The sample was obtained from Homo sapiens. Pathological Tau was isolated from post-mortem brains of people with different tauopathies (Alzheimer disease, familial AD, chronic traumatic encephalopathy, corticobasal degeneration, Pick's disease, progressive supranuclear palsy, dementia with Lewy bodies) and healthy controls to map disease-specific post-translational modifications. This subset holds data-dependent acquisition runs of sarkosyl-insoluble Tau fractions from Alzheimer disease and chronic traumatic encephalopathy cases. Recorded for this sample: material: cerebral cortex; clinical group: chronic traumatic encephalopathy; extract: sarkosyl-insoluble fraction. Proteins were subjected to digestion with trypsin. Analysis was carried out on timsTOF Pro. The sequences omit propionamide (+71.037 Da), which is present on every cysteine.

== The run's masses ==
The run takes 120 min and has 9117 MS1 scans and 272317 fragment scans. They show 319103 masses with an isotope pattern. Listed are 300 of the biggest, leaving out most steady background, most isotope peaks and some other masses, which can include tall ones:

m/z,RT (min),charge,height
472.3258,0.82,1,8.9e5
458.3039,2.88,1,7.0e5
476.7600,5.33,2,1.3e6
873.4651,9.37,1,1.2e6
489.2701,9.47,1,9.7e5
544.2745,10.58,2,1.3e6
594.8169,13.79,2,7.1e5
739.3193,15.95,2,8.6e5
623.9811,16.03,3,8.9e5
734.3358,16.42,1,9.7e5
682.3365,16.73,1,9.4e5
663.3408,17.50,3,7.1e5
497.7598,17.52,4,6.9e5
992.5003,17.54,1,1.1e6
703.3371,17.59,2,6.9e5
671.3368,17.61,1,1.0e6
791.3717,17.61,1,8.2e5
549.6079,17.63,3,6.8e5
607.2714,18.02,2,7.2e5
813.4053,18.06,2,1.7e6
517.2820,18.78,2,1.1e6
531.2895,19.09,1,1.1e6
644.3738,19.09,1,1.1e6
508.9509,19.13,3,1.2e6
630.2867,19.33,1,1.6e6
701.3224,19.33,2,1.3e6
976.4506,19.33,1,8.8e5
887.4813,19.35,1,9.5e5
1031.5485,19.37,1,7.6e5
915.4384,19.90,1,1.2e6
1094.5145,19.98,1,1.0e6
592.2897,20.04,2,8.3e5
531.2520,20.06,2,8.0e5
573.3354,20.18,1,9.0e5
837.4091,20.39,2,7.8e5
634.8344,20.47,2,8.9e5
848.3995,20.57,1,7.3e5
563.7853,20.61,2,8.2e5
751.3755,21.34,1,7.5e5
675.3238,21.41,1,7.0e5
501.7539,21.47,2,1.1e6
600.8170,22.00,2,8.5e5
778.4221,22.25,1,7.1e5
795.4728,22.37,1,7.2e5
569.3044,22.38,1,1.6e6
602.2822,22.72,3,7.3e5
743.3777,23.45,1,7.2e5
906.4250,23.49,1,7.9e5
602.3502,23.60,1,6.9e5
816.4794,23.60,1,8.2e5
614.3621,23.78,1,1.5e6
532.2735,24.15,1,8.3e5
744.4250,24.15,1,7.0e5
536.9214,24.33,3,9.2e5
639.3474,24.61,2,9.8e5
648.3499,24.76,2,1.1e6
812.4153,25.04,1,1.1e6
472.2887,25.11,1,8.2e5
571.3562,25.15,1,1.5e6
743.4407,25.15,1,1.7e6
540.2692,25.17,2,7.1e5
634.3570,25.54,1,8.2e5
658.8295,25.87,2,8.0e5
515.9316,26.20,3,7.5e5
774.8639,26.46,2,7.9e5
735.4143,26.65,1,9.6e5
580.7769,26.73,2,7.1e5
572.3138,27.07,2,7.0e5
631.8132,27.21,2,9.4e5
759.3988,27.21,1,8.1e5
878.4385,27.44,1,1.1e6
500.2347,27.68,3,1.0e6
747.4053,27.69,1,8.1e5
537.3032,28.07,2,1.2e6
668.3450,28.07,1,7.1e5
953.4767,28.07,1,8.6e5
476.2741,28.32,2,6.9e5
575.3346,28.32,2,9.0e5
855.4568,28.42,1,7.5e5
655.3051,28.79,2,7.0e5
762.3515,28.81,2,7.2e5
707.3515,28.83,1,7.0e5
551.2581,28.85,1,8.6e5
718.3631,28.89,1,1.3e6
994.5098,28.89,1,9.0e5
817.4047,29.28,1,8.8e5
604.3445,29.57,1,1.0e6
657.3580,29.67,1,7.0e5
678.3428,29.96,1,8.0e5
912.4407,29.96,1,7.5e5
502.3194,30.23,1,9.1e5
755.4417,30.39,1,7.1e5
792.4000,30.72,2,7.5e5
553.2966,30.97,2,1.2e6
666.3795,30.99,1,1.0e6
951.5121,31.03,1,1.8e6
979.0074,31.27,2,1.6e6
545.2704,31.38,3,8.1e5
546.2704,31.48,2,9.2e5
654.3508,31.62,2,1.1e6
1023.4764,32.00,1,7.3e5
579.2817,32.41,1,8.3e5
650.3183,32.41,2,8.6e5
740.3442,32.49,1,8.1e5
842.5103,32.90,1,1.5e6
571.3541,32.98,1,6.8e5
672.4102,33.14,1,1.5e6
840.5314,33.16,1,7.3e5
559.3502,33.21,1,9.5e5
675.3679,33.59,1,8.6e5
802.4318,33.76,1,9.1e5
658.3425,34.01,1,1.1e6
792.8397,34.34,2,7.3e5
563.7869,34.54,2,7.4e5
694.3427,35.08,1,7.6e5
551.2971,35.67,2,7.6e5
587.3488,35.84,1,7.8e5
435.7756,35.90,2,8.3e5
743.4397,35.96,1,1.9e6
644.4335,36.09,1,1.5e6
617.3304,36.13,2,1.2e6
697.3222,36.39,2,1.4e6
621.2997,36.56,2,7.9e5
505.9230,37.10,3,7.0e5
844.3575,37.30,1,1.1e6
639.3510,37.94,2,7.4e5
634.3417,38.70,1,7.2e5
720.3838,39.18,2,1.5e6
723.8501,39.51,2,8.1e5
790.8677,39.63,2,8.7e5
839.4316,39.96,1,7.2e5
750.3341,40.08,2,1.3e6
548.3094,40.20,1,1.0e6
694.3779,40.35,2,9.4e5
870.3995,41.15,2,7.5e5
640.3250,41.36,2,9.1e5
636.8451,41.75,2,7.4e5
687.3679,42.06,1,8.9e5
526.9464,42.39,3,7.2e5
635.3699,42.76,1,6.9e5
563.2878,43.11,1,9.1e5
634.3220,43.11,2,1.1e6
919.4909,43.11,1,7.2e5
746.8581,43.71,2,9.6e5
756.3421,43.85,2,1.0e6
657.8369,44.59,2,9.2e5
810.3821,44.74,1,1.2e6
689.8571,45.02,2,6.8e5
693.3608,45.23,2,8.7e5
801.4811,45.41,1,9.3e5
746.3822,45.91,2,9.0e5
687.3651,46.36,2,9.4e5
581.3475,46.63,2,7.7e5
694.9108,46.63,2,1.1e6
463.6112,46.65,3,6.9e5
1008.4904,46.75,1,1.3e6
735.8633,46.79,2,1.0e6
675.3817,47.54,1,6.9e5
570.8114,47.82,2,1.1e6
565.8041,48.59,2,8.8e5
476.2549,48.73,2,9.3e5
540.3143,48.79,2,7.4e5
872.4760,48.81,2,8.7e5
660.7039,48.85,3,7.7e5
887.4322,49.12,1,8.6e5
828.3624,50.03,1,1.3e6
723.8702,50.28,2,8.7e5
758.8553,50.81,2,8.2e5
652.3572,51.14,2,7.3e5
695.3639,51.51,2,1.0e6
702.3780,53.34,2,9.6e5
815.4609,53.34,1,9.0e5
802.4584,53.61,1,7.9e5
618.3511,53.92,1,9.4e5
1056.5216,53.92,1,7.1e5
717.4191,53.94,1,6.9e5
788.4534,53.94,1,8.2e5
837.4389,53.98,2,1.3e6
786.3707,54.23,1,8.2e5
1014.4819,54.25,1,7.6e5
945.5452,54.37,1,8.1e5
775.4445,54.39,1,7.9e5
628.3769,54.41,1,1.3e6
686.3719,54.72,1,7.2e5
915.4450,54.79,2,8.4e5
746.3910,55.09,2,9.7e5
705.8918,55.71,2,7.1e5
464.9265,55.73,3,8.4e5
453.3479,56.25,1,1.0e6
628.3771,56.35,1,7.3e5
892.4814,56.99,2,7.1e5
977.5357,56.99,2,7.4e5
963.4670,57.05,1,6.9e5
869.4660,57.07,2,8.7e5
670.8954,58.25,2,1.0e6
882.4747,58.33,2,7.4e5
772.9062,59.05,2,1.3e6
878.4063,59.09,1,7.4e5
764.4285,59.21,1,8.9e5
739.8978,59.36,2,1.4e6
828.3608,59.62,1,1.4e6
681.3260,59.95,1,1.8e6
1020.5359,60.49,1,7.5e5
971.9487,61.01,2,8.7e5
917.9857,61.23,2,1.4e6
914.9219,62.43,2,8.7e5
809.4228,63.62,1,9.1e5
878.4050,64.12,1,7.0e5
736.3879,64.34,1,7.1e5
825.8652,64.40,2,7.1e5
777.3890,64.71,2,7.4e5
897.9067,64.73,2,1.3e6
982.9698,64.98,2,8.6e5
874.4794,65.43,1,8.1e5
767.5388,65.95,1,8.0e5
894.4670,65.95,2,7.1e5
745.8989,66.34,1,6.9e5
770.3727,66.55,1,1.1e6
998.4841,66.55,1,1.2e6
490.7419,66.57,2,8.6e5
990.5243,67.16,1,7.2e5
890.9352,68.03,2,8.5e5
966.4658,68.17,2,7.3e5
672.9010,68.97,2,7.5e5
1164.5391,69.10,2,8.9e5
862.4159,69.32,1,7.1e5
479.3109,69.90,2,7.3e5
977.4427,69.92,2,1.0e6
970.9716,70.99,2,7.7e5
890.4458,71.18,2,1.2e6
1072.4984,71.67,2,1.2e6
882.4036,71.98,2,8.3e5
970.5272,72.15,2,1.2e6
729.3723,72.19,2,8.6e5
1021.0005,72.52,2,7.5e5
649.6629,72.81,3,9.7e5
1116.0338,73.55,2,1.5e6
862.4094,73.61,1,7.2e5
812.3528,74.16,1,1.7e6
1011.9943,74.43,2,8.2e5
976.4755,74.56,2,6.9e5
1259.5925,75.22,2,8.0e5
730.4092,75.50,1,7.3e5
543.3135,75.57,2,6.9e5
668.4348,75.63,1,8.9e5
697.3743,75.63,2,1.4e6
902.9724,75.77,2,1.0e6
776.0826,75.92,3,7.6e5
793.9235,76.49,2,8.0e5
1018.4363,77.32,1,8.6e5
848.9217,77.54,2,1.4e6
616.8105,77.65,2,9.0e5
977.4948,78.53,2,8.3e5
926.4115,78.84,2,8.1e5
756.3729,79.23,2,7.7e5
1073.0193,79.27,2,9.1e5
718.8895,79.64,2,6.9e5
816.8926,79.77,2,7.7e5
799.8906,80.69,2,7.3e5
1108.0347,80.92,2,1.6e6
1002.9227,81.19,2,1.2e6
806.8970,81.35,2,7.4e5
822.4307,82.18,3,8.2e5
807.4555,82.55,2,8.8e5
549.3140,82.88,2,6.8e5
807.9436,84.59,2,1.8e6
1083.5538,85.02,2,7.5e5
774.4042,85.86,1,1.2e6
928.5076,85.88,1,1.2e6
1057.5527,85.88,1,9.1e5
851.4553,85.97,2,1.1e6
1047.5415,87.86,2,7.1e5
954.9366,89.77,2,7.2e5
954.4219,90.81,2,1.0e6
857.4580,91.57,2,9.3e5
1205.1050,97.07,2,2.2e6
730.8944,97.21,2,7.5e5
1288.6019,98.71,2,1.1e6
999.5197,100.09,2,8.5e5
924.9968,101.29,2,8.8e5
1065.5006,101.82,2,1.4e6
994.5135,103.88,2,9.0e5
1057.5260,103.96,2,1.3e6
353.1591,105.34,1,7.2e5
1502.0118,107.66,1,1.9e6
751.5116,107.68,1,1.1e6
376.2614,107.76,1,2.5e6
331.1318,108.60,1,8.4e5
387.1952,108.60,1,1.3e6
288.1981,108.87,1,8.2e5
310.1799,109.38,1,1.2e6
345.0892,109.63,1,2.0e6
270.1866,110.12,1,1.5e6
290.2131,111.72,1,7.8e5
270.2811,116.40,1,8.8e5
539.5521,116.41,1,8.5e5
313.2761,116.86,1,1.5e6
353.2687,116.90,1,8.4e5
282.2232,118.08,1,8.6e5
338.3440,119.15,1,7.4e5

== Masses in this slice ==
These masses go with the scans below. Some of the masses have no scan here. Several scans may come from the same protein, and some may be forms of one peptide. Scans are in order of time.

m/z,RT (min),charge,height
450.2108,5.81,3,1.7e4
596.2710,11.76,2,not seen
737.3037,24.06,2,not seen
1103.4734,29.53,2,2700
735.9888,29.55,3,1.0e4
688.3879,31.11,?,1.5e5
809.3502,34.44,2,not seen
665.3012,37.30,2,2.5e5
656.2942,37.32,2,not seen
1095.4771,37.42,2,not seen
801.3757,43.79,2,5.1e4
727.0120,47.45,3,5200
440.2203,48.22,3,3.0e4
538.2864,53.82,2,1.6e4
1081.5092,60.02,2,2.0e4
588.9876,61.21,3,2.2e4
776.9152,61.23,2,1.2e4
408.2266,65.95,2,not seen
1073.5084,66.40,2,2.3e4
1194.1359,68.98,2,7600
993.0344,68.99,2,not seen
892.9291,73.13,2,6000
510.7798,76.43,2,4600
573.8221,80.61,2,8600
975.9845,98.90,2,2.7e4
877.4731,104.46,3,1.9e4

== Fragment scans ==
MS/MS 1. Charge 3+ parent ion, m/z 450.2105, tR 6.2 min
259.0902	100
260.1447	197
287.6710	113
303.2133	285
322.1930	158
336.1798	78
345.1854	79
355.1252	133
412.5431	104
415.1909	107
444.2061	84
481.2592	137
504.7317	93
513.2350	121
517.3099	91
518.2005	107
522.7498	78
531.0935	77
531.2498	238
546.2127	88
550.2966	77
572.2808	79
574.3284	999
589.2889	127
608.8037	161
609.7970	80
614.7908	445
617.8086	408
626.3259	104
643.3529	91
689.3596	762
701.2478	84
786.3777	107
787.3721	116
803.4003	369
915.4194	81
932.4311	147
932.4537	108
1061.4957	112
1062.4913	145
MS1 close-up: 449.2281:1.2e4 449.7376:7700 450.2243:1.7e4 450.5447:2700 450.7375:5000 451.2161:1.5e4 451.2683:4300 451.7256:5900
Annotated peaks: 303.2133: y_2 +KR | 517.3099: y_4 +VD | 574.3284: y_5 +G | 287.6710: y_5²⁺ | 689.3596: y_6 +N[+0.9840] | 345.1854: y_6²⁺ | 803.4003: y_7 +N | 932.4537: y_8 +E | 1061.4957: y_9 +E | 531.2498: y_9²⁺ | 546.2127: b_4 | 336.1798: y_6-H2O²⁺ | 786.3777: y_7-NH3 | 915.4194: y_8-NH3 | 260.1447: a_2 | 444.2061: parent-H2O³⁺ | 1062.4913: y_9 M+1
Top candidate: CLEENN[+0.9840]GVDKR
Estimated probability: 80%
Close rivals: CIEENN[+0.9840]GVDKR, 15%
These differ only by I and L, which have the same mass.
Source protein: Neutral amino acid transporter A (SLC1A4, P43007) (or a close relative)

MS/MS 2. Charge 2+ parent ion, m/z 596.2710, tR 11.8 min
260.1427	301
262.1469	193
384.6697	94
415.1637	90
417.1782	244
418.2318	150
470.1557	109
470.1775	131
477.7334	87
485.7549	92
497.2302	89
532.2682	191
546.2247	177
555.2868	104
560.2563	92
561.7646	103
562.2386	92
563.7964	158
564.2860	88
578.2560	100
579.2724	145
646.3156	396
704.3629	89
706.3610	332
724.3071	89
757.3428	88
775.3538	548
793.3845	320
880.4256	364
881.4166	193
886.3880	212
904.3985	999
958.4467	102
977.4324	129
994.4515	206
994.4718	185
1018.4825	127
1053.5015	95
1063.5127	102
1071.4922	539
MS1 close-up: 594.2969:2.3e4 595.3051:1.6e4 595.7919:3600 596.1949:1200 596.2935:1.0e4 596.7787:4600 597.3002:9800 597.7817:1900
Annotated peaks: 418.2318: y_4 | 532.2682: y_5 +N | 646.3156: y_6 +N | 775.3538: y_7 +E | 904.3985: y_8 +E | 417.1782: b_3 +CIE | 546.2247: b_4 +E | 757.3428: y_7-H2O | 886.3880: y_8-H2O | 260.1427: a_2
Top candidate: CIEENNGVDK
Estimated probability: 65%
Close rivals: CLEENNGVDK, 30%
These differ only by I and L, which have the same mass.
Source protein: Neutral amino acid transporter A (SLC1A4, P43007) (or a close relative)

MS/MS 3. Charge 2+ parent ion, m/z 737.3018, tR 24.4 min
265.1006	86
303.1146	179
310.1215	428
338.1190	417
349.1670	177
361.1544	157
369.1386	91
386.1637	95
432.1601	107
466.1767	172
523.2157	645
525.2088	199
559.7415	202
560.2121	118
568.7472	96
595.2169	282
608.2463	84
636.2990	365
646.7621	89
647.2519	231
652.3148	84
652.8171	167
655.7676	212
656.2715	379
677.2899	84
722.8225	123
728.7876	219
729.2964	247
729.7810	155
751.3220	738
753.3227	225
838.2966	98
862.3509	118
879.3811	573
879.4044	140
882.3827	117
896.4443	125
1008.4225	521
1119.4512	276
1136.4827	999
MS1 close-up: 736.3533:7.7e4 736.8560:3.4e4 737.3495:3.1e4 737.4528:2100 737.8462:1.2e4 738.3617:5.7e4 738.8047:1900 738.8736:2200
Annotated peaks: 349.1670: y_2 +CR | 523.2157: y_3 +C | 636.2990: y_4 +L | 751.3220: y_5 +D | 879.3811: y_6 +Q | 1008.4225: y_7 +E | 1136.4827: y_8 +Q | 568.7472: y_8²⁺ | 655.7676: y_9²⁺ +C | 338.1190: b_2 +YC | 466.1767: b_3 +Q | 595.2169: b_4 +E | 838.2966: b_6 +QD | 862.3509: y_6-NH3 | 1119.4512: y_8-NH3 | 559.7415: y_8-H2O²⁺ | 646.7621: y_9-H2O²⁺ | 647.2519: y_9-NH3²⁺ | 310.1215: a_2 | 728.7876: parent-NH3²⁺ | 303.1146: internal CQ | 560.2121: internal CQEQ
Top candidate: YCQEQDLCCR
Estimated probability: 99%
Close rivals: nothing close
Source protein: Tubulointerstitial nephritis antigen-like (TINAGL1, Q9GZM7)

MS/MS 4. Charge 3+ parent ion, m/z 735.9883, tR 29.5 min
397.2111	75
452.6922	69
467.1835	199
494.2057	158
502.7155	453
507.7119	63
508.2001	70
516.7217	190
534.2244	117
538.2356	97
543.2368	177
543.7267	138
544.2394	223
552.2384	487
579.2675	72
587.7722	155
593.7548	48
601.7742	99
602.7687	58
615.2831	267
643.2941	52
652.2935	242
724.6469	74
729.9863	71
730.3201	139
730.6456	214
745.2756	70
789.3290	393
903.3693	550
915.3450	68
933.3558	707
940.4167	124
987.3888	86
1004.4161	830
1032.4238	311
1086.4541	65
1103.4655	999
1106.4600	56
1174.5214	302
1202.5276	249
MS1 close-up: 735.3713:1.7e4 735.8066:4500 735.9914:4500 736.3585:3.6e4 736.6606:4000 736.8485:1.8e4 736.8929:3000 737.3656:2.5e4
Annotated peaks: 397.2111: y_3 +SYK | 544.2394: y_4 +M[+15.9949] | 615.2831: y_5 +A | 789.3290: y_6 +C | 903.3693: y_7 +N | 1004.4161: y_8 +T | 502.7155: y_8²⁺ | 1174.5214: y_10 +AV | 587.7722: y_10²⁺ | 933.3558: b_8 | 467.1835: b_8²⁺ | 1032.4238: b_9 +V | 516.7217: b_9²⁺ | 1103.4655: b_10 +A | 552.2384: b_10²⁺ | 1202.5276: b_11 +V | 601.7742: b_11²⁺ | 652.2935: b_12²⁺ +T | 940.4167: y_8-CH4SO | 987.3888: y_8-NH3 | 494.2057: y_8-NH3²⁺ | 915.3450: b_8-H2O | 507.7119: b_9-H2O²⁺ | 508.2001: b_9-NH3²⁺ | 1086.4541: b_10-NH3 | 543.2368: b_10-H2O²⁺ | 543.7267: b_10-NH3²⁺ | 643.2941: b_12-H2O²⁺ | 729.9863: parent-H2O³⁺ | 730.3201: parent-NH3³⁺
Top candidate: STEDRDNDVAVTNCAM[+15.9949]SYK
Estimated probability: 99%
Close rivals: nothing close
Source protein: Tenascin-R (TNR, Q92752)

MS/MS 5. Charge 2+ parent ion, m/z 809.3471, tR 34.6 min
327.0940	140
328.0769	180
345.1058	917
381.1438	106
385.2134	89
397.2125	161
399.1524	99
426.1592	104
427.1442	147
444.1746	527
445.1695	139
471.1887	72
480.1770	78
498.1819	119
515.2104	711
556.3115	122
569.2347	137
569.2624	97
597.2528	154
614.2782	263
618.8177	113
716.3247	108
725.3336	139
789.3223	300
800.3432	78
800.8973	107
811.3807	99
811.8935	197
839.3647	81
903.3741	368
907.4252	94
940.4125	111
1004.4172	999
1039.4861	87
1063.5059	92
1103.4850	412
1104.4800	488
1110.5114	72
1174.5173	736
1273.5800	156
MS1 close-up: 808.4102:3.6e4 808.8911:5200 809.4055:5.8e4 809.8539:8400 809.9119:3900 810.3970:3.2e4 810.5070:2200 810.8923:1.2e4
Against scan 4, the neutral mass is about 588.26 Da lighter. Recurring here: that scan's y_3, y_6, y_7, y_8 and y_10. Shifted by that mass: that scan's b_10 to 515.2104 (b_5 here), b_11 to 614.2782 (b_6 here).
Annotated peaks: 397.2125: y_3 +SYK | 789.3223: y_6 +CAM[+15.9949] | 903.3741: y_7 +N | 1004.4172: y_8 +T | 1103.4850: y_9 +V | 1174.5173: y_10 +A | 1273.5800: y_11 +V | 345.1058: b_3 +DND | 444.1746: b_4 +V | 515.2104: b_5 +A | 614.2782: b_6 +V | 725.3336: y_6-CH4SO | 1039.4861: y_9-CH4SO | 327.0940: b_3-H2O | 328.0769: b_3-NH3 | 426.1592: b_4-H2O | 427.1442: b_4-NH3 | 498.1819: b_5-NH3 | 597.2528: b_6-NH3 | 800.3432: parent-H2O²⁺ | 1104.4800: y_9 M+1
Top candidate: DNDVAVTNCAM[+15.9949]SYK
Estimated probability: 98%
Close rivals: nothing close
Source protein: Tenascin-R (TNR, Q92752)

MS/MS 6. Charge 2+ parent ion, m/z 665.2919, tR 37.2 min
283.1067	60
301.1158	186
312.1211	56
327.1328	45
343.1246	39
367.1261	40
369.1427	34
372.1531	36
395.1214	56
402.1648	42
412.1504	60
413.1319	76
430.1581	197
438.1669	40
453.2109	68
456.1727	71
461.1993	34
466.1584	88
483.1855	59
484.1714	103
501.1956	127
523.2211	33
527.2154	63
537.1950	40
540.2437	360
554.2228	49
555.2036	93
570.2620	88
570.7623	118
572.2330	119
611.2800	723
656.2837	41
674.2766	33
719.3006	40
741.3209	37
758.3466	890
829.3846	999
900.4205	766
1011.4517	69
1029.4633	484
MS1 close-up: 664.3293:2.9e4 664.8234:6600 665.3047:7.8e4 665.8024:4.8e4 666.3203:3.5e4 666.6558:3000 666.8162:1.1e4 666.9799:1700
Annotated peaks: 453.2109: y_3 +YDR | 540.2437: y_4 +S | 611.2800: y_5 +A | 758.3466: y_6 +F | 829.3846: y_7 +A | 900.4205: y_8 +A | 1029.4633: y_9 +E | 301.1158: b_3 +DGQ | 430.1581: b_4 +E | 501.1956: b_5 +A | 572.2330: b_6 +A | 719.3006: b_7 +F | 523.2211: y_4-NH3 | 741.3209: y_6-NH3 | 1011.4517: y_9-H2O | 570.2620: y_10-H2O²⁺ | 283.1067: b_3-H2O | 412.1504: b_4-H2O | 413.1319: b_4-NH3 | 483.1855: b_5-H2O | 484.1714: b_5-NH3 | 554.2228: b_6-H2O | 555.2036: b_6-NH3 | 402.1648: a_4 | 656.2837: parent-H2O²⁺ | 570.7623: y_10-H2O²⁺ M+1
Top candidate: DGQEAAFASYDR
Estimated probability: 99%
Close rivals: nothing close
Source protein: Tenascin-R (TNR, Q92752)

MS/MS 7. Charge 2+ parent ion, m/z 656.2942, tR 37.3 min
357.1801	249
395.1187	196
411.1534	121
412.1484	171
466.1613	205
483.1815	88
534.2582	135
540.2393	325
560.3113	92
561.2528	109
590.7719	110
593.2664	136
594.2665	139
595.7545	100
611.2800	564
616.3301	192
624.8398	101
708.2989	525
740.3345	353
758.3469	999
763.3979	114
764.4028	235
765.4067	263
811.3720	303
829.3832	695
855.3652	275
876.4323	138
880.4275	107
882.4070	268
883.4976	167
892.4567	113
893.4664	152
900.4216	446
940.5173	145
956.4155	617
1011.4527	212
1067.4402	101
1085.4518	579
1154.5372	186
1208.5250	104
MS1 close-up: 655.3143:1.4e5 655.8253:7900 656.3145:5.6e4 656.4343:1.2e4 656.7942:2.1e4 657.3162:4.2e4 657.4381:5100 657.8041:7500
Compared with scan 6, this peptide measures about 18.00 Da lighter. The peaks in common include that scan's y_4, y_5, y_6, y_7 and y_8. Shifted by that mass: scan 6's y_9 to 1011.4527.
Annotated peaks: 540.2393: y_4 | 611.2800: y_5 +A | 758.3469: y_6 +F | 829.3832: y_7 +A | 900.4216: y_8 +A | 1011.4527: y_9 +E[-18.0106] | 412.1484: b_4 | 483.1815: b_5 +A | 593.2664: y_5-H2O | 740.3345: y_6-H2O | 811.3720: y_7-H2O | 882.4070: y_8-H2O | 561.2528: y_10-H2O²⁺ | 395.1187: b_4-NH3 | 466.1613: b_5-NH3
Top candidate: DGQE[-18.0106]AAFASYDR
Estimated probability: 65%
Close rivals: D[-18.0106]GQEAAFASYDR, 25%
The doubt is over which residue is modified.
Source protein: Tenascin-R (TNR, Q92752)

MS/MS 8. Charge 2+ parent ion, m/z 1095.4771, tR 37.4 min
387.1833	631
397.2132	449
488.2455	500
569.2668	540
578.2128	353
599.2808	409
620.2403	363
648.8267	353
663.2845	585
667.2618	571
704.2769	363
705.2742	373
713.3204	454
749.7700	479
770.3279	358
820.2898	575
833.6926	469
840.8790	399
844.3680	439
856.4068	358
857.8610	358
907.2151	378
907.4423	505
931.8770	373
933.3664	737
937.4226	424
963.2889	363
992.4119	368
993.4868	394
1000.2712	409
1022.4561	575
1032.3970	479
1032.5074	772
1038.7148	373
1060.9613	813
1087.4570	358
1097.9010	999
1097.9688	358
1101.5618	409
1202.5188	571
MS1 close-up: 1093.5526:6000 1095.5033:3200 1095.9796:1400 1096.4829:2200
Compared with scan 4, this peptide measures about 16.00 Da lighter. Shared peaks include that scan's b_11 and y_3. Shifted by that mass: that scan's y_5 to 599.2808.
Annotated peaks: 397.2132: y_3 +SYK | 599.2808: y_5 +AM | 704.2769: b_6 | 1032.3970: b_9 +NDV | 1202.5188: b_11 +AV | 992.4119: y_17-H2O²⁺ | 931.8770: b_17-H2O²⁺
Top candidate: STEDRDNDVAVTNCAMSYK
Estimated probability: 65%
Close rivals: nothing close
Source protein: Tenascin-R (TNR, Q92752), if the peptide is right

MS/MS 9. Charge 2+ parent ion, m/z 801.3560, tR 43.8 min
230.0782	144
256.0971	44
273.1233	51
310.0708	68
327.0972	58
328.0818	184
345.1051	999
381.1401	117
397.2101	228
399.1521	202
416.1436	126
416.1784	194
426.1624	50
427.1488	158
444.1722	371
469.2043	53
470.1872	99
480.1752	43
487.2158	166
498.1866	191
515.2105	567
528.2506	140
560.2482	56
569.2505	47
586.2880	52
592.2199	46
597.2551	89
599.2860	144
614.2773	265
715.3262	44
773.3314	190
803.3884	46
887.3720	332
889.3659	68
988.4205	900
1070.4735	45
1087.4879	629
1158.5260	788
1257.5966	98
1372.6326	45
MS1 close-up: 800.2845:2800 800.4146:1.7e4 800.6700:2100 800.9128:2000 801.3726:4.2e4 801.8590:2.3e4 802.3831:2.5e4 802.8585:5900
Against scan 5, this peptide measures about 15.98 Da lighter. Recurring here: scan 5's b_3, b_4, b_5, b_6 and y_3. Moved by the same mass: scan 5's y_6 to 773.3314, y_7 to 887.3720, y_8 to 988.4205, y_9 to 1087.4879, y_10 to 1158.5260.
Annotated peaks: 397.2101: y_3 +SYK | 528.2506: y_4 +M | 599.2860: y_5 +A | 773.3314: y_6 +C | 887.3720: y_7 +N | 988.4205: y_8 +T | 1087.4879: y_9 +V | 1158.5260: y_10 +A | 1257.5966: y_11 +V | 1372.6326: y_12 +D | 230.0782: b_2 +DN | 345.1051: b_3 +D | 444.1722: b_4 +V | 515.2105: b_5 +A | 614.2773: b_6 +V | 715.3262: b_7 +T | 1070.4735: y_9-NH3 | 327.0972: b_3-H2O | 328.0818: b_3-NH3 | 426.1624: b_4-H2O | 427.1488: b_4-NH3 | 498.1866: b_5-NH3 | 597.2551: b_6-NH3 | 416.1784: a_4 | 487.2158: a_5
Top candidate: DNDVAVTNCAMSYK
Estimated probability: 99%
Close rivals: nothing close
Source protein: Tenascin-R (TNR, Q92752)

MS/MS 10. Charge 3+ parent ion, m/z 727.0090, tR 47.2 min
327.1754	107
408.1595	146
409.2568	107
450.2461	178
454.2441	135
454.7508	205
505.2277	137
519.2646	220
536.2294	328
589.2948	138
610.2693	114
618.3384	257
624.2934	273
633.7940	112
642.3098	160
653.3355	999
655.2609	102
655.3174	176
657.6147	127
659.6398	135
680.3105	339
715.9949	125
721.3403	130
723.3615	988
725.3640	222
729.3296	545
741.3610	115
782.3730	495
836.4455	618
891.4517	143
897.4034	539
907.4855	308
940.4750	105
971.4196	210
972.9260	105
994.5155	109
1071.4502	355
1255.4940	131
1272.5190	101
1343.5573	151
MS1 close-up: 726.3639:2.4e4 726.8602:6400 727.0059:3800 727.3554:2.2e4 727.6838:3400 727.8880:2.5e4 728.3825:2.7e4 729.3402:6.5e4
Annotated peaks: 653.3355: y_5 | 782.3730: y_6 +E | 897.4034: y_7 +D | 1071.4502: y_8 +C | 536.2294: y_8²⁺ | 1272.5190: y_10 +SN | 1343.5573: y_11 +A | 450.2461: b_4 | 624.2934: b_5 +C | 723.3615: b_6 +V | 836.4455: b_7 +L | 907.4855: b_8 +A | 454.2441: b_8²⁺ | 994.5155: b_9 +S | 1255.4940: y_10-NH3 | 408.1595: internal PM[+15.9949]Y
Top candidate: QAHLCVLASNCDEPM[+15.9949]YVK
Estimated probability: 98%
Close rivals: nothing close
Source protein: Small ribosomal subunit protein eS12 (RPS12, P25398)

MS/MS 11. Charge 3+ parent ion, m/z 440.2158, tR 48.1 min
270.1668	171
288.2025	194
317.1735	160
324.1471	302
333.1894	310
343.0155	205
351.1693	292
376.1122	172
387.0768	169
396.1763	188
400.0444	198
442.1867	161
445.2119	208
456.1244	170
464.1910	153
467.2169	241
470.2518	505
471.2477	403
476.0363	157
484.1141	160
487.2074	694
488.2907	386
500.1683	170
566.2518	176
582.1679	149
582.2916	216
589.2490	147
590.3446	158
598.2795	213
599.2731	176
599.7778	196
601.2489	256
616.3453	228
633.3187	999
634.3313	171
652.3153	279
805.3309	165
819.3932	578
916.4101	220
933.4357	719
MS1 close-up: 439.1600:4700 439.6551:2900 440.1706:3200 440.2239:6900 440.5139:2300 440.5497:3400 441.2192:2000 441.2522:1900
Annotated peaks: 333.1894: y_2 +WK | 470.2518: y_3 +H | 633.3187: y_4 +Y | 819.3932: y_5 +W | 933.4357: y_6 +N | 467.2169: y_6²⁺ | 916.4101: y_6-NH3 | 464.1910: internal NWY | 487.2074: internal WYH | 601.2489: internal NWYH
Top candidate: SQGINWYHWK
Estimated probability: 99%
Close rivals: nothing close
Source protein: Tenascin-R (TNR, Q92752)

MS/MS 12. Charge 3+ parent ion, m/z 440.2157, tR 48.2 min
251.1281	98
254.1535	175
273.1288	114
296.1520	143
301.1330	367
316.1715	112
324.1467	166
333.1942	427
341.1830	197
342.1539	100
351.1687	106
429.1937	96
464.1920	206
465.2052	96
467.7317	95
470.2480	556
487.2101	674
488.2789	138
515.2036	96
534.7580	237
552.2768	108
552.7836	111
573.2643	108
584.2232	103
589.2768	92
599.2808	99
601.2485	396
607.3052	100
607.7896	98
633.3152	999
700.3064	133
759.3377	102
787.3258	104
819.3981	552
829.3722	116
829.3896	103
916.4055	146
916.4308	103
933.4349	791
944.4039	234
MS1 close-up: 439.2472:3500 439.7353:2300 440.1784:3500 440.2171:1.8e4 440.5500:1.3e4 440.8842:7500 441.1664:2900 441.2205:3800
The same precursor as scan 11 and at about the same time. The peaks in common include scan 11's y_2, y_3, y_4, y_5 and y_6.
Annotated peaks: 333.1942: y_2 +WK | 470.2480: y_3 +H | 633.3152: y_4 +Y | 819.3981: y_5 +W | 933.4349: y_6 +N | 552.2768: y_8²⁺ +GI | 316.1715: y_2-NH3 | 916.4055: y_6-NH3 | 607.7896: y_9-NH3²⁺ | 296.1520: internal HW-CO | 301.1330: internal NW | 324.1467: internal HW | 464.1920: internal NWY | 487.2101: internal WYH | 552.7836: y_8²⁺ M+1
Top candidate: SQGINWYHWK
Estimated probability: 99%
Close rivals: nothing close
Source protein: Tenascin-R (TNR, Q92752)

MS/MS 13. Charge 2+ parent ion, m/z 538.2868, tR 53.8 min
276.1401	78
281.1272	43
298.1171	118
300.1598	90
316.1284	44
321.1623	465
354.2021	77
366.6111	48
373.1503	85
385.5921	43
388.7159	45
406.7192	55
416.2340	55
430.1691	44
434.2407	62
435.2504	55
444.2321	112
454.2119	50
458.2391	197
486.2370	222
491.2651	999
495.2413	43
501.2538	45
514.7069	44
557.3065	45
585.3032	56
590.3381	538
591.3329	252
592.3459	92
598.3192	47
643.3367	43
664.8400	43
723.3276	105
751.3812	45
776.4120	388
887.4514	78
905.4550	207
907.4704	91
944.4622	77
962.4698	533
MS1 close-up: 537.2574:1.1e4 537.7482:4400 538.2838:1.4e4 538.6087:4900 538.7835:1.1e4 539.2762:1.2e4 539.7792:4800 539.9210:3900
Annotated peaks: 321.1623: y_2 +CK | 434.2407: y_3 +L | 491.2651: y_4 +G | 590.3381: y_5 +V | 776.4120: y_6 +W | 388.7159: y_6²⁺ | 905.4550: y_7 +E | 962.4698: y_8 +G | 300.1598: b_3 +LGE | 486.2370: b_4 +W | 585.3032: b_5 +V | 416.2340: y_3-H2O | 887.4514: y_7-H2O | 444.2321: y_7-H2O²⁺ | 944.4622: y_8-H2O | 458.2391: a_4 | 557.3065: a_5 | 298.1171: internal EW-H2O | 316.1284: internal EW | 373.1503: internal GEW
Top candidate: LGEWVGLCK
Estimated probability: 99%
Close rivals: nothing close
Source protein: Small ribosomal subunit protein eS12 (RPS12, P25398)

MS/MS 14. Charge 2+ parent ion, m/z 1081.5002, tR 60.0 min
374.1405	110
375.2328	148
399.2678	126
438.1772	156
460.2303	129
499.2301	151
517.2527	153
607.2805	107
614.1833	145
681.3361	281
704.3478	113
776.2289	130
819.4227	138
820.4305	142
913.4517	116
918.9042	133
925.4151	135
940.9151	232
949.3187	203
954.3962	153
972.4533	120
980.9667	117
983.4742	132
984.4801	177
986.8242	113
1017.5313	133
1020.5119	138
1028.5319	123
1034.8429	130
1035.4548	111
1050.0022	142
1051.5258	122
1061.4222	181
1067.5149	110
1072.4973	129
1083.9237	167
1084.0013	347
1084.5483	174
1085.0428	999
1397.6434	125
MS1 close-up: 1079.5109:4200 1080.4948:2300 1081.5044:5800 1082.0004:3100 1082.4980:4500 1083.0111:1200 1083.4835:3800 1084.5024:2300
Annotated peaks: 819.4227: b_7 | 1072.4973: parent-H2O²⁺ | 820.4305: b_7 M+1
Top candidate: [-17.0265]-QAHLCVLASNCDEPM[+15.9949]YVK
Estimated probability: 60%
Close rivals: nothing close
Source protein: Small ribosomal subunit protein eS12 (RPS12, P25398), if the peptide is right

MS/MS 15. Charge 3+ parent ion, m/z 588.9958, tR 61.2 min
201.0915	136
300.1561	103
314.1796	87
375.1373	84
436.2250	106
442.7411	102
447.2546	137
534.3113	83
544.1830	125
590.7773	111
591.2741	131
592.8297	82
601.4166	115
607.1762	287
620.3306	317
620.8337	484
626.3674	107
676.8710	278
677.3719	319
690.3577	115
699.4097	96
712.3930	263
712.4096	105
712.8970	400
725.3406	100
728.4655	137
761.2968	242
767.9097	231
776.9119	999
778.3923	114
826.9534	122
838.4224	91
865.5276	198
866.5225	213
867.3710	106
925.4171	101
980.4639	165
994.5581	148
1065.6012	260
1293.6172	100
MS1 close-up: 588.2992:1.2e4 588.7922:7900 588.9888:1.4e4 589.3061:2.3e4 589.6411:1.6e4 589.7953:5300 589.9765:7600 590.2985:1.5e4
Annotated peaks: 728.4655: y_6 | 865.5276: y_7 +H | 994.5581: y_8 +E | 1065.6012: y_9 +A | 620.3306: y_10²⁺ +C | 676.8710: y_11²⁺ +L | 712.3930: y_12²⁺ +A | 776.9119: y_13²⁺ +E | 767.9097: y_13-H2O²⁺ | 300.1561: internal VEA | 620.8337: y_10²⁺ M+1 | 677.3719: y_11²⁺ M+1 | 712.8970: y_12²⁺ M+1
Top candidate: LVEALCAEHQINLIK
Estimated probability: 99%
Close rivals: nothing close
Source protein: Small ribosomal subunit protein eS12 (RPS12, P25398)

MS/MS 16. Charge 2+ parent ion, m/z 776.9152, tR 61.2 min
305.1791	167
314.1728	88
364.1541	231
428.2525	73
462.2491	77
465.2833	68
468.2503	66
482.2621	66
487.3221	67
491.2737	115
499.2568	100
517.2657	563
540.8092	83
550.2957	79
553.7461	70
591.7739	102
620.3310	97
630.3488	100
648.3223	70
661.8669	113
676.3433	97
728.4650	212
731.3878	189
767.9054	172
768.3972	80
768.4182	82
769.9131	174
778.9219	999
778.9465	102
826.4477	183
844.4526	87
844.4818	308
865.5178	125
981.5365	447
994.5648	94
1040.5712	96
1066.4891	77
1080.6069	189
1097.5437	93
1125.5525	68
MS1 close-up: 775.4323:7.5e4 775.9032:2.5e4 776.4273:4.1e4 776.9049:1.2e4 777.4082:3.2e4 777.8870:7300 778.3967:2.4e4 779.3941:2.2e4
Relative to scan 15, the neutral mass is about 212.15 Da lighter. Shared peaks include scan 15's y_6, y_7, y_8 and y_10²⁺.
Annotated peaks: 487.3221: y_4 | 728.4650: y_6 +QI | 865.5178: y_7 +H | 994.5648: y_8 +E | 620.3310: y_10²⁺ +CA | 314.1728: b_3 +EAL | 1066.4891: b_9 | 767.9054: parent-H2O²⁺ | 768.3972: parent-NH3²⁺
Top candidate: EALCAEHQINLIK
Estimated probability: 80%
Close rivals: nothing close
Source protein: Small ribosomal subunit protein eS12 (RPS12, P25398), if the peptide is right

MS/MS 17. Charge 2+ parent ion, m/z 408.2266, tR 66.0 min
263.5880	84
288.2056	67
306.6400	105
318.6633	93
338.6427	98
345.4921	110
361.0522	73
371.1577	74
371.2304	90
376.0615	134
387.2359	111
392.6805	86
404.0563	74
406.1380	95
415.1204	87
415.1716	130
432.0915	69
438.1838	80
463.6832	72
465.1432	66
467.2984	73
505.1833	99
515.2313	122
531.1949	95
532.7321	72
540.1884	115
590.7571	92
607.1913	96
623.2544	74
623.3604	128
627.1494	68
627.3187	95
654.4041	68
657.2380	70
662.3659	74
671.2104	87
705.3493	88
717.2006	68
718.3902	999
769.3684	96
Annotated peaks: 288.2056: y_2 +LR | 718.3902: y_6 | 415.1716: b_4
Top candidate: PGEMLLR
Estimated probability: 80%
Close rivals: nothing close
Source protein: Neutral amino acid transporter A (SLC1A4, P43007), if the peptide is right

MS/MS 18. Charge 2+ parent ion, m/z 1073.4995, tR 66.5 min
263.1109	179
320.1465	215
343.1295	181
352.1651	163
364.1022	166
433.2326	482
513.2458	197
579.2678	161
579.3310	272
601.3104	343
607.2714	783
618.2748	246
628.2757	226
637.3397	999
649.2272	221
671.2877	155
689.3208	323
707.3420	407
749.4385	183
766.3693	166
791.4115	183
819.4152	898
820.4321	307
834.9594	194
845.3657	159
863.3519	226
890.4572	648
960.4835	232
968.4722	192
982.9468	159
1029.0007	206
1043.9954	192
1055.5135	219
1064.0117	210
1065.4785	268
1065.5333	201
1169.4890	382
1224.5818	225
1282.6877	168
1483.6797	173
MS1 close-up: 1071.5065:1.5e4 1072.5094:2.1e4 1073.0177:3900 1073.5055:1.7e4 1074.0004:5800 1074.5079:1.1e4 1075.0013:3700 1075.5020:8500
Annotated peaks: 637.3397: y_5 | 766.3693: y_6 +E | 1169.4890: y_9 +NCD | 607.2714: b_5 | 819.4152: b_7 +VL | 890.4572: b_8 +A | 689.3208: b_6-NH3 | 579.2678: a_5
Top candidate: [-17.0265]-QAHLCVLASNCDEPMYVK
Estimated probability: 90%
Close rivals: nothing close
Source protein: Small ribosomal subunit protein eS12 (RPS12, P25398)

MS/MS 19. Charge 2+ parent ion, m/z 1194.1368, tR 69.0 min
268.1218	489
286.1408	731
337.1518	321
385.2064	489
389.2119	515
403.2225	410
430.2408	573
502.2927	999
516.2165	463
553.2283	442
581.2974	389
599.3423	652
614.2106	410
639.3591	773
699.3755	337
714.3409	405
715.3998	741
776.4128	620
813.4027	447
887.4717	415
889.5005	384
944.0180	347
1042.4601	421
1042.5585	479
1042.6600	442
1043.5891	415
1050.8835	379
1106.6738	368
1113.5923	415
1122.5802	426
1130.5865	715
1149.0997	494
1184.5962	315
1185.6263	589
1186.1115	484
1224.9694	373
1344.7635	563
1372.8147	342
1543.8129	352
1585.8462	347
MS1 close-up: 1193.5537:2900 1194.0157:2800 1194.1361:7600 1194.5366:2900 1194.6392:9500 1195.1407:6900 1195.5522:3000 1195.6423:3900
Annotated peaks: 389.2119: y_3 +NQK | 639.3591: y_5 +HL | 776.4128: y_6 +H | 889.5005: y_7 +L | 1543.8129: y_15 | 1042.5585: y_20²⁺ | 403.2225: b_4 | 502.2927: b_5 +V | 715.3998: b_7 +NV | 286.1408: b_3-H2O | 385.2064: b_4-H2O | 1185.6263: parent-NH3²⁺
Top candidate: TTTVVNVEGDALGAGILHHLNQK
Estimated probability: 90%
Close rivals: nothing close
Source protein: Neutral amino acid transporter A (SLC1A4, P43007)

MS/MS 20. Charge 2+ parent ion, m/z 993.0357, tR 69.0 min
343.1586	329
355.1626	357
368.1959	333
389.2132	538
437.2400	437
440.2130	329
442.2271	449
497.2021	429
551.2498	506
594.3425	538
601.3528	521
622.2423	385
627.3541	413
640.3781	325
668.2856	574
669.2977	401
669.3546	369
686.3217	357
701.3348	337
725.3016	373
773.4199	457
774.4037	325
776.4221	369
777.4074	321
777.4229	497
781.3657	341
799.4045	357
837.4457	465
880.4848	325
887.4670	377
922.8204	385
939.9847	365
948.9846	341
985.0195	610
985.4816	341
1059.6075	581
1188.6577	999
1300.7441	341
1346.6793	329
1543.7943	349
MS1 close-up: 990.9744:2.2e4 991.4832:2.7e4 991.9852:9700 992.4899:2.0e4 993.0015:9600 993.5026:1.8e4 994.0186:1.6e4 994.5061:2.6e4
Annotated peaks: 389.2132: y_3 +NQK | 776.4221: y_6 +HHL | 1059.6075: y_9 +GIL | 594.3425: y_11²⁺ +GA | 1300.7441: y_12 +L | 442.2271: b_4 | 668.2856: b_7-NH3 | 781.3657: b_8-NH3 | 343.1586: internal NVE
Top candidate: VNVEGDALGAGILHHLNQK
Estimated probability: 65%
Close rivals: nothing close
Source protein: Neutral amino acid transporter A (SLC1A4, P43007), if the peptide is right

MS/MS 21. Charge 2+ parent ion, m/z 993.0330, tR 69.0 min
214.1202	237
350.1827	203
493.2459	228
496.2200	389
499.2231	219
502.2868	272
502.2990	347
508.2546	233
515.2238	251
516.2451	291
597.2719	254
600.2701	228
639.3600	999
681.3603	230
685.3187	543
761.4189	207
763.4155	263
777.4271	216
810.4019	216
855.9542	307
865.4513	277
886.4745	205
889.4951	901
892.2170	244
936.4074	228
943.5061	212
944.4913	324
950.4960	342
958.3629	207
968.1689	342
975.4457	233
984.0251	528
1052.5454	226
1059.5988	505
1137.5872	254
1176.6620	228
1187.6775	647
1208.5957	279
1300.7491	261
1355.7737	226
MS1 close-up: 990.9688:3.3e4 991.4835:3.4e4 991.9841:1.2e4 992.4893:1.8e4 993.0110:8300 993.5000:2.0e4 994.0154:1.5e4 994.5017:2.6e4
Annotated peaks: 502.2990: y_4 | 639.3600: y_5 +H | 889.4951: y_7 +LH | 1059.5988: y_9 +GI | 1187.6775: y_11 +GA | 1300.7491: y_12 +L | 886.4745: y_17²⁺ | 943.5061: y_18²⁺ +N | 214.1202: b_2 +VN | 685.3187: b_7 | 855.9542: b_17²⁺ | 763.4155: y_15-H2O²⁺ | 984.0251: parent-H2O²⁺
Top candidate: VNVEGDALGAGILHHLNQK
Estimated probability: 99%
Close rivals: nothing close
Source protein: Neutral amino acid transporter A (SLC1A4, P43007)

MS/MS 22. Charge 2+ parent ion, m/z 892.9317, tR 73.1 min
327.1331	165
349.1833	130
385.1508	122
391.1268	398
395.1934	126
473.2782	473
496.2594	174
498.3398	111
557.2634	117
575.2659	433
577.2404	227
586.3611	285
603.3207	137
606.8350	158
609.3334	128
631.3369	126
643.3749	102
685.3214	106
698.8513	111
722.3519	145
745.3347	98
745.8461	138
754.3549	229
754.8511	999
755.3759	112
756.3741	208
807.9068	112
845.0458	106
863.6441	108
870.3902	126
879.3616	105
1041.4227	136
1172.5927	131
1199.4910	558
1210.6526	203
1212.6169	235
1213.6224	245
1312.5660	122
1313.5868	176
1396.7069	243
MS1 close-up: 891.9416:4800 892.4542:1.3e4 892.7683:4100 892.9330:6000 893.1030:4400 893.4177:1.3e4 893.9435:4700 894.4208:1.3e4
Annotated peaks: 577.2404: y_4 | 1041.4227: y_7 +YWD | 1199.4910: y_9 +GT | 1312.5660: y_10 +L | 754.8511: y_12²⁺ +PV | 473.2782: b_4 | 586.3611: b_5 +L | 643.3749: b_6 +G | 745.8461: y_12-H2O²⁺
Top candidate: IYPVLGTYWDNCNR
Estimated probability: 90%
Close rivals: nothing close
Source protein: Tubulointerstitial nephritis antigen-like (TINAGL1, Q9GZM7)

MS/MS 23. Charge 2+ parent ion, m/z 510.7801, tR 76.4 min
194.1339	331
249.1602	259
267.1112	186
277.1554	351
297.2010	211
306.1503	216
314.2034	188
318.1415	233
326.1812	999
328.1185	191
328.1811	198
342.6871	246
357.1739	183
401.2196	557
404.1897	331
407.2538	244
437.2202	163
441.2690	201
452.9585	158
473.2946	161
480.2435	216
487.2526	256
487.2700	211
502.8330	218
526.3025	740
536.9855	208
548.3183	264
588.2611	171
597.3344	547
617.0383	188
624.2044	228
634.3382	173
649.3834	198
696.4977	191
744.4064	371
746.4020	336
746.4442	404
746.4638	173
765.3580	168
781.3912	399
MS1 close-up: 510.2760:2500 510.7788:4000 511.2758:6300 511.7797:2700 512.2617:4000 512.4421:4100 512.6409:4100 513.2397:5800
Annotated peaks: 326.1812: y_3 +LGH | 526.3025: y_5 +SI | 597.3344: y_6 +A | 744.4064: y_7 +F | 277.1554: b_2 +YI | 249.1602: a_2
Top candidate: YIFASILGH
Estimated probability: 98%
Close rivals: nothing close
Source protein: Neutral amino acid transporter A (SLC1A4, P43007)

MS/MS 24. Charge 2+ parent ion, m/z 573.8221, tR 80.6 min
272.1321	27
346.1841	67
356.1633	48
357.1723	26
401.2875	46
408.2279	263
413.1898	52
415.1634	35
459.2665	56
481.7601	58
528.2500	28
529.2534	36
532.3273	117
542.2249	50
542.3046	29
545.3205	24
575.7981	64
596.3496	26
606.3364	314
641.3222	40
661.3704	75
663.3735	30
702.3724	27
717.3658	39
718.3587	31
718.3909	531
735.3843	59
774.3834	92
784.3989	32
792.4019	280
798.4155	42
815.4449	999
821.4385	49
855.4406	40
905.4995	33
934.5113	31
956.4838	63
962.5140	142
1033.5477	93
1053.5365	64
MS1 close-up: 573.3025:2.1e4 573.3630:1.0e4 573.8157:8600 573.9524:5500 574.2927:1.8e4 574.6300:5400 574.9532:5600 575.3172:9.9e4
Annotated peaks: 401.2875: y_3 +LLR | 532.3273: y_4 +M | 661.3704: y_5 +E | 718.3909: y_6 +G | 815.4449: y_7 +P | 408.2279: y_7²⁺ | 962.5140: y_8 +F | 481.7601: y_8²⁺ | 1033.5477: y_9 +A | 798.4155: y_7-NH3 | 415.1634: internal PGEM | 528.2500: internal PGEML
Top candidate: LAFPGEMLLR
Estimated probability: 99%
Close rivals: nothing close
Source protein: Neutral amino acid transporter A (SLC1A4, P43007)

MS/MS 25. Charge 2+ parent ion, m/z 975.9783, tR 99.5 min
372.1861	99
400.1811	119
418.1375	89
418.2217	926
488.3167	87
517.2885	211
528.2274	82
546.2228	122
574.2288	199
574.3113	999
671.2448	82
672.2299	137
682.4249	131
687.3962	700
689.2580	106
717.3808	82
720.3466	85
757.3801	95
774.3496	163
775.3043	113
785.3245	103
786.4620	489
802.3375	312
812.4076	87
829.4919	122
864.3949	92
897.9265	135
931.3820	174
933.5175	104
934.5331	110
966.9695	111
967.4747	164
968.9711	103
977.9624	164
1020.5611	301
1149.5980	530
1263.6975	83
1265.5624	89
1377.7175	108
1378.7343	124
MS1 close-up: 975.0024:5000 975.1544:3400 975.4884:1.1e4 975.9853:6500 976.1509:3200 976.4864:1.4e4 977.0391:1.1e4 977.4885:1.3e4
Annotated peaks: 418.2217: y_3 +WGR | 517.2885: y_4 +V | 574.3113: y_5 +G | 687.3962: y_6 +L | 786.4620: y_7 +V | 933.5175: y_8 +F | 1020.5611: y_9 +S | 1149.5980: y_10 +E | 1377.7175: y_12 +DI | 897.9265: y_15²⁺ +NEC | 400.1811: b_4 | 574.2288: b_5 +C | 689.2580: b_6 +D | 802.3375: b_7 +I | 931.3820: b_8 +E | 671.2448: b_6-H2O | 672.2299: b_6-NH3 | 785.3245: b_7-NH3 | 372.1861: a_4 | 774.3496: a_7 | 966.9695: parent-H2O²⁺ | 967.4747: parent-NH3²⁺ | 418.1375: internal NEC
Top candidate: GVNECDIESFVLGVWGR
Estimated probability: 99%
Close rivals: nothing close
Source protein: Tubulointerstitial nephritis antigen-like (TINAGL1, Q9GZM7)

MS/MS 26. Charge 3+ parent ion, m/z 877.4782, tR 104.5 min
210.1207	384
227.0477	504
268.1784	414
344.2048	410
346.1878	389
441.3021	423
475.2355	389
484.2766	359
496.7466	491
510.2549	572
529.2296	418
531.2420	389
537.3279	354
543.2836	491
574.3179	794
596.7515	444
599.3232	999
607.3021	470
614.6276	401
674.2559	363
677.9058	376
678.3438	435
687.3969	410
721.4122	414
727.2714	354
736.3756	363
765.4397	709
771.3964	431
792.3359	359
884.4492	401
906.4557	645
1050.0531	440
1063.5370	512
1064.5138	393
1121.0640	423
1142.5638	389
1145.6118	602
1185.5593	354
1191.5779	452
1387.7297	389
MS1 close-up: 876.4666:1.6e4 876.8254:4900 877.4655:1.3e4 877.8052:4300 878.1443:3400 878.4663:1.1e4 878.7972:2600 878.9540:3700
Annotated peaks: 496.7466: y_9²⁺ | 1063.5370: y_10 +A | 1191.5779: y_12 +GA
Top candidate: MIILPLVVCSLVSGAASLDASCLGR
Estimated probability: 60%
Close rivals: nothing close
Source protein: Neutral amino acid transporter A (SLC1A4, P43007), if the peptide is right

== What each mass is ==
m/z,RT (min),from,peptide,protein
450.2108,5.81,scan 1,CLEENN[+0.9840]GVDKR (I or L uncertain),SLC1A4 (or a close relative)
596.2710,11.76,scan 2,CIEENNGVDK (I or L uncertain),SLC1A4 (or a close relative)
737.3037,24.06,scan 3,YCQEQDLCCR,TINAGL1
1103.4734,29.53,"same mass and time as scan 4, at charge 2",STEDRDNDVAVTNCAM[+15.9949]SYK,TNR
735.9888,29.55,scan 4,STEDRDNDVAVTNCAM[+15.9949]SYK,TNR
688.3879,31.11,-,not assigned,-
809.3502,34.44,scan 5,DNDVAVTNCAM[+15.9949]SYK,TNR
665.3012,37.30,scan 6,DGQEAAFASYDR,TNR
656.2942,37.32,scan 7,DGQE[-18.0106]AAFASYDR (site uncertain),TNR
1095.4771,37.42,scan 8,STEDRDNDVAVTNCAMSYK (uncertain),"TNR, if the peptide is right"
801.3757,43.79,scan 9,DNDVAVTNCAMSYK,TNR
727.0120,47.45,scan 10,QAHLCVLASNCDEPM[+15.9949]YVK,RPS12
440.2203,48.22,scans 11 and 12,SQGINWYHWK,TNR
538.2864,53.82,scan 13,LGEWVGLCK,RPS12
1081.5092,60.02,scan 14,[-17.0265]-QAHLCVLASNCDEPM[+15.9949]YVK (uncertain),"RPS12, if the peptide is right"
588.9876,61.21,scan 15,LVEALCAEHQINLIK,RPS12
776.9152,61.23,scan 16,EALCAEHQINLIK (uncertain),"RPS12, if the peptide is right"
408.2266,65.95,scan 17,PGEMLLR (uncertain),"SLC1A4, if the peptide is right"
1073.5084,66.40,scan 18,[-17.0265]-QAHLCVLASNCDEPMYVK,RPS12
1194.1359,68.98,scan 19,TTTVVNVEGDALGAGILHHLNQK,SLC1A4
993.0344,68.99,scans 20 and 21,VNVEGDALGAGILHHLNQK,SLC1A4
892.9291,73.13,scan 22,IYPVLGTYWDNCNR,TINAGL1
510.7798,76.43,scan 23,YIFASILGH,SLC1A4
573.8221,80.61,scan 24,LAFPGEMLLR,SLC1A4
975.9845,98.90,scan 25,GVNECDIESFVLGVWGR,TINAGL1
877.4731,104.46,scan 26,MIILPLVVCSLVSGAASLDASCLGR (uncertain),"SLC1A4, if the peptide is right"

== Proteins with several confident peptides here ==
- Scans 1, 2, 19, 21, 23 and 24: 6 peptides of Neutral amino acid transporter A (SLC1A4, P43007). These scans cover residues 75-84, 297-305, 355-365 and 458-480 of its 532 residues. 2 of the peptides could also come from a close relative. Scans 17, 20 and 26 may belong here too.
- Scans 3, 22 and 25: 3 peptides of Tubulointerstitial nephritis antigen-like (TINAGL1, Q9GZM7). These scans cover residues 47-56, 111-124 and 442-458 of its 467 residues.
- Scans 4, 5, 6, 7, 9, 11 and 12: 4 peptides of Tenascin-R (TNR, Q92752). These scans cover residues 1232-1243, 1277-1295 and 1318-1327 of its 1358 residues. Scan 8 may belong here too.
- Scans 10, 13, 15 and 18: 3 peptides of Small ribosomal subunit protein eS12 (RPS12, P25398). These scans cover residues 46-78 and 85-93 of its 132 residues. Scans 14 and 16 may belong here too.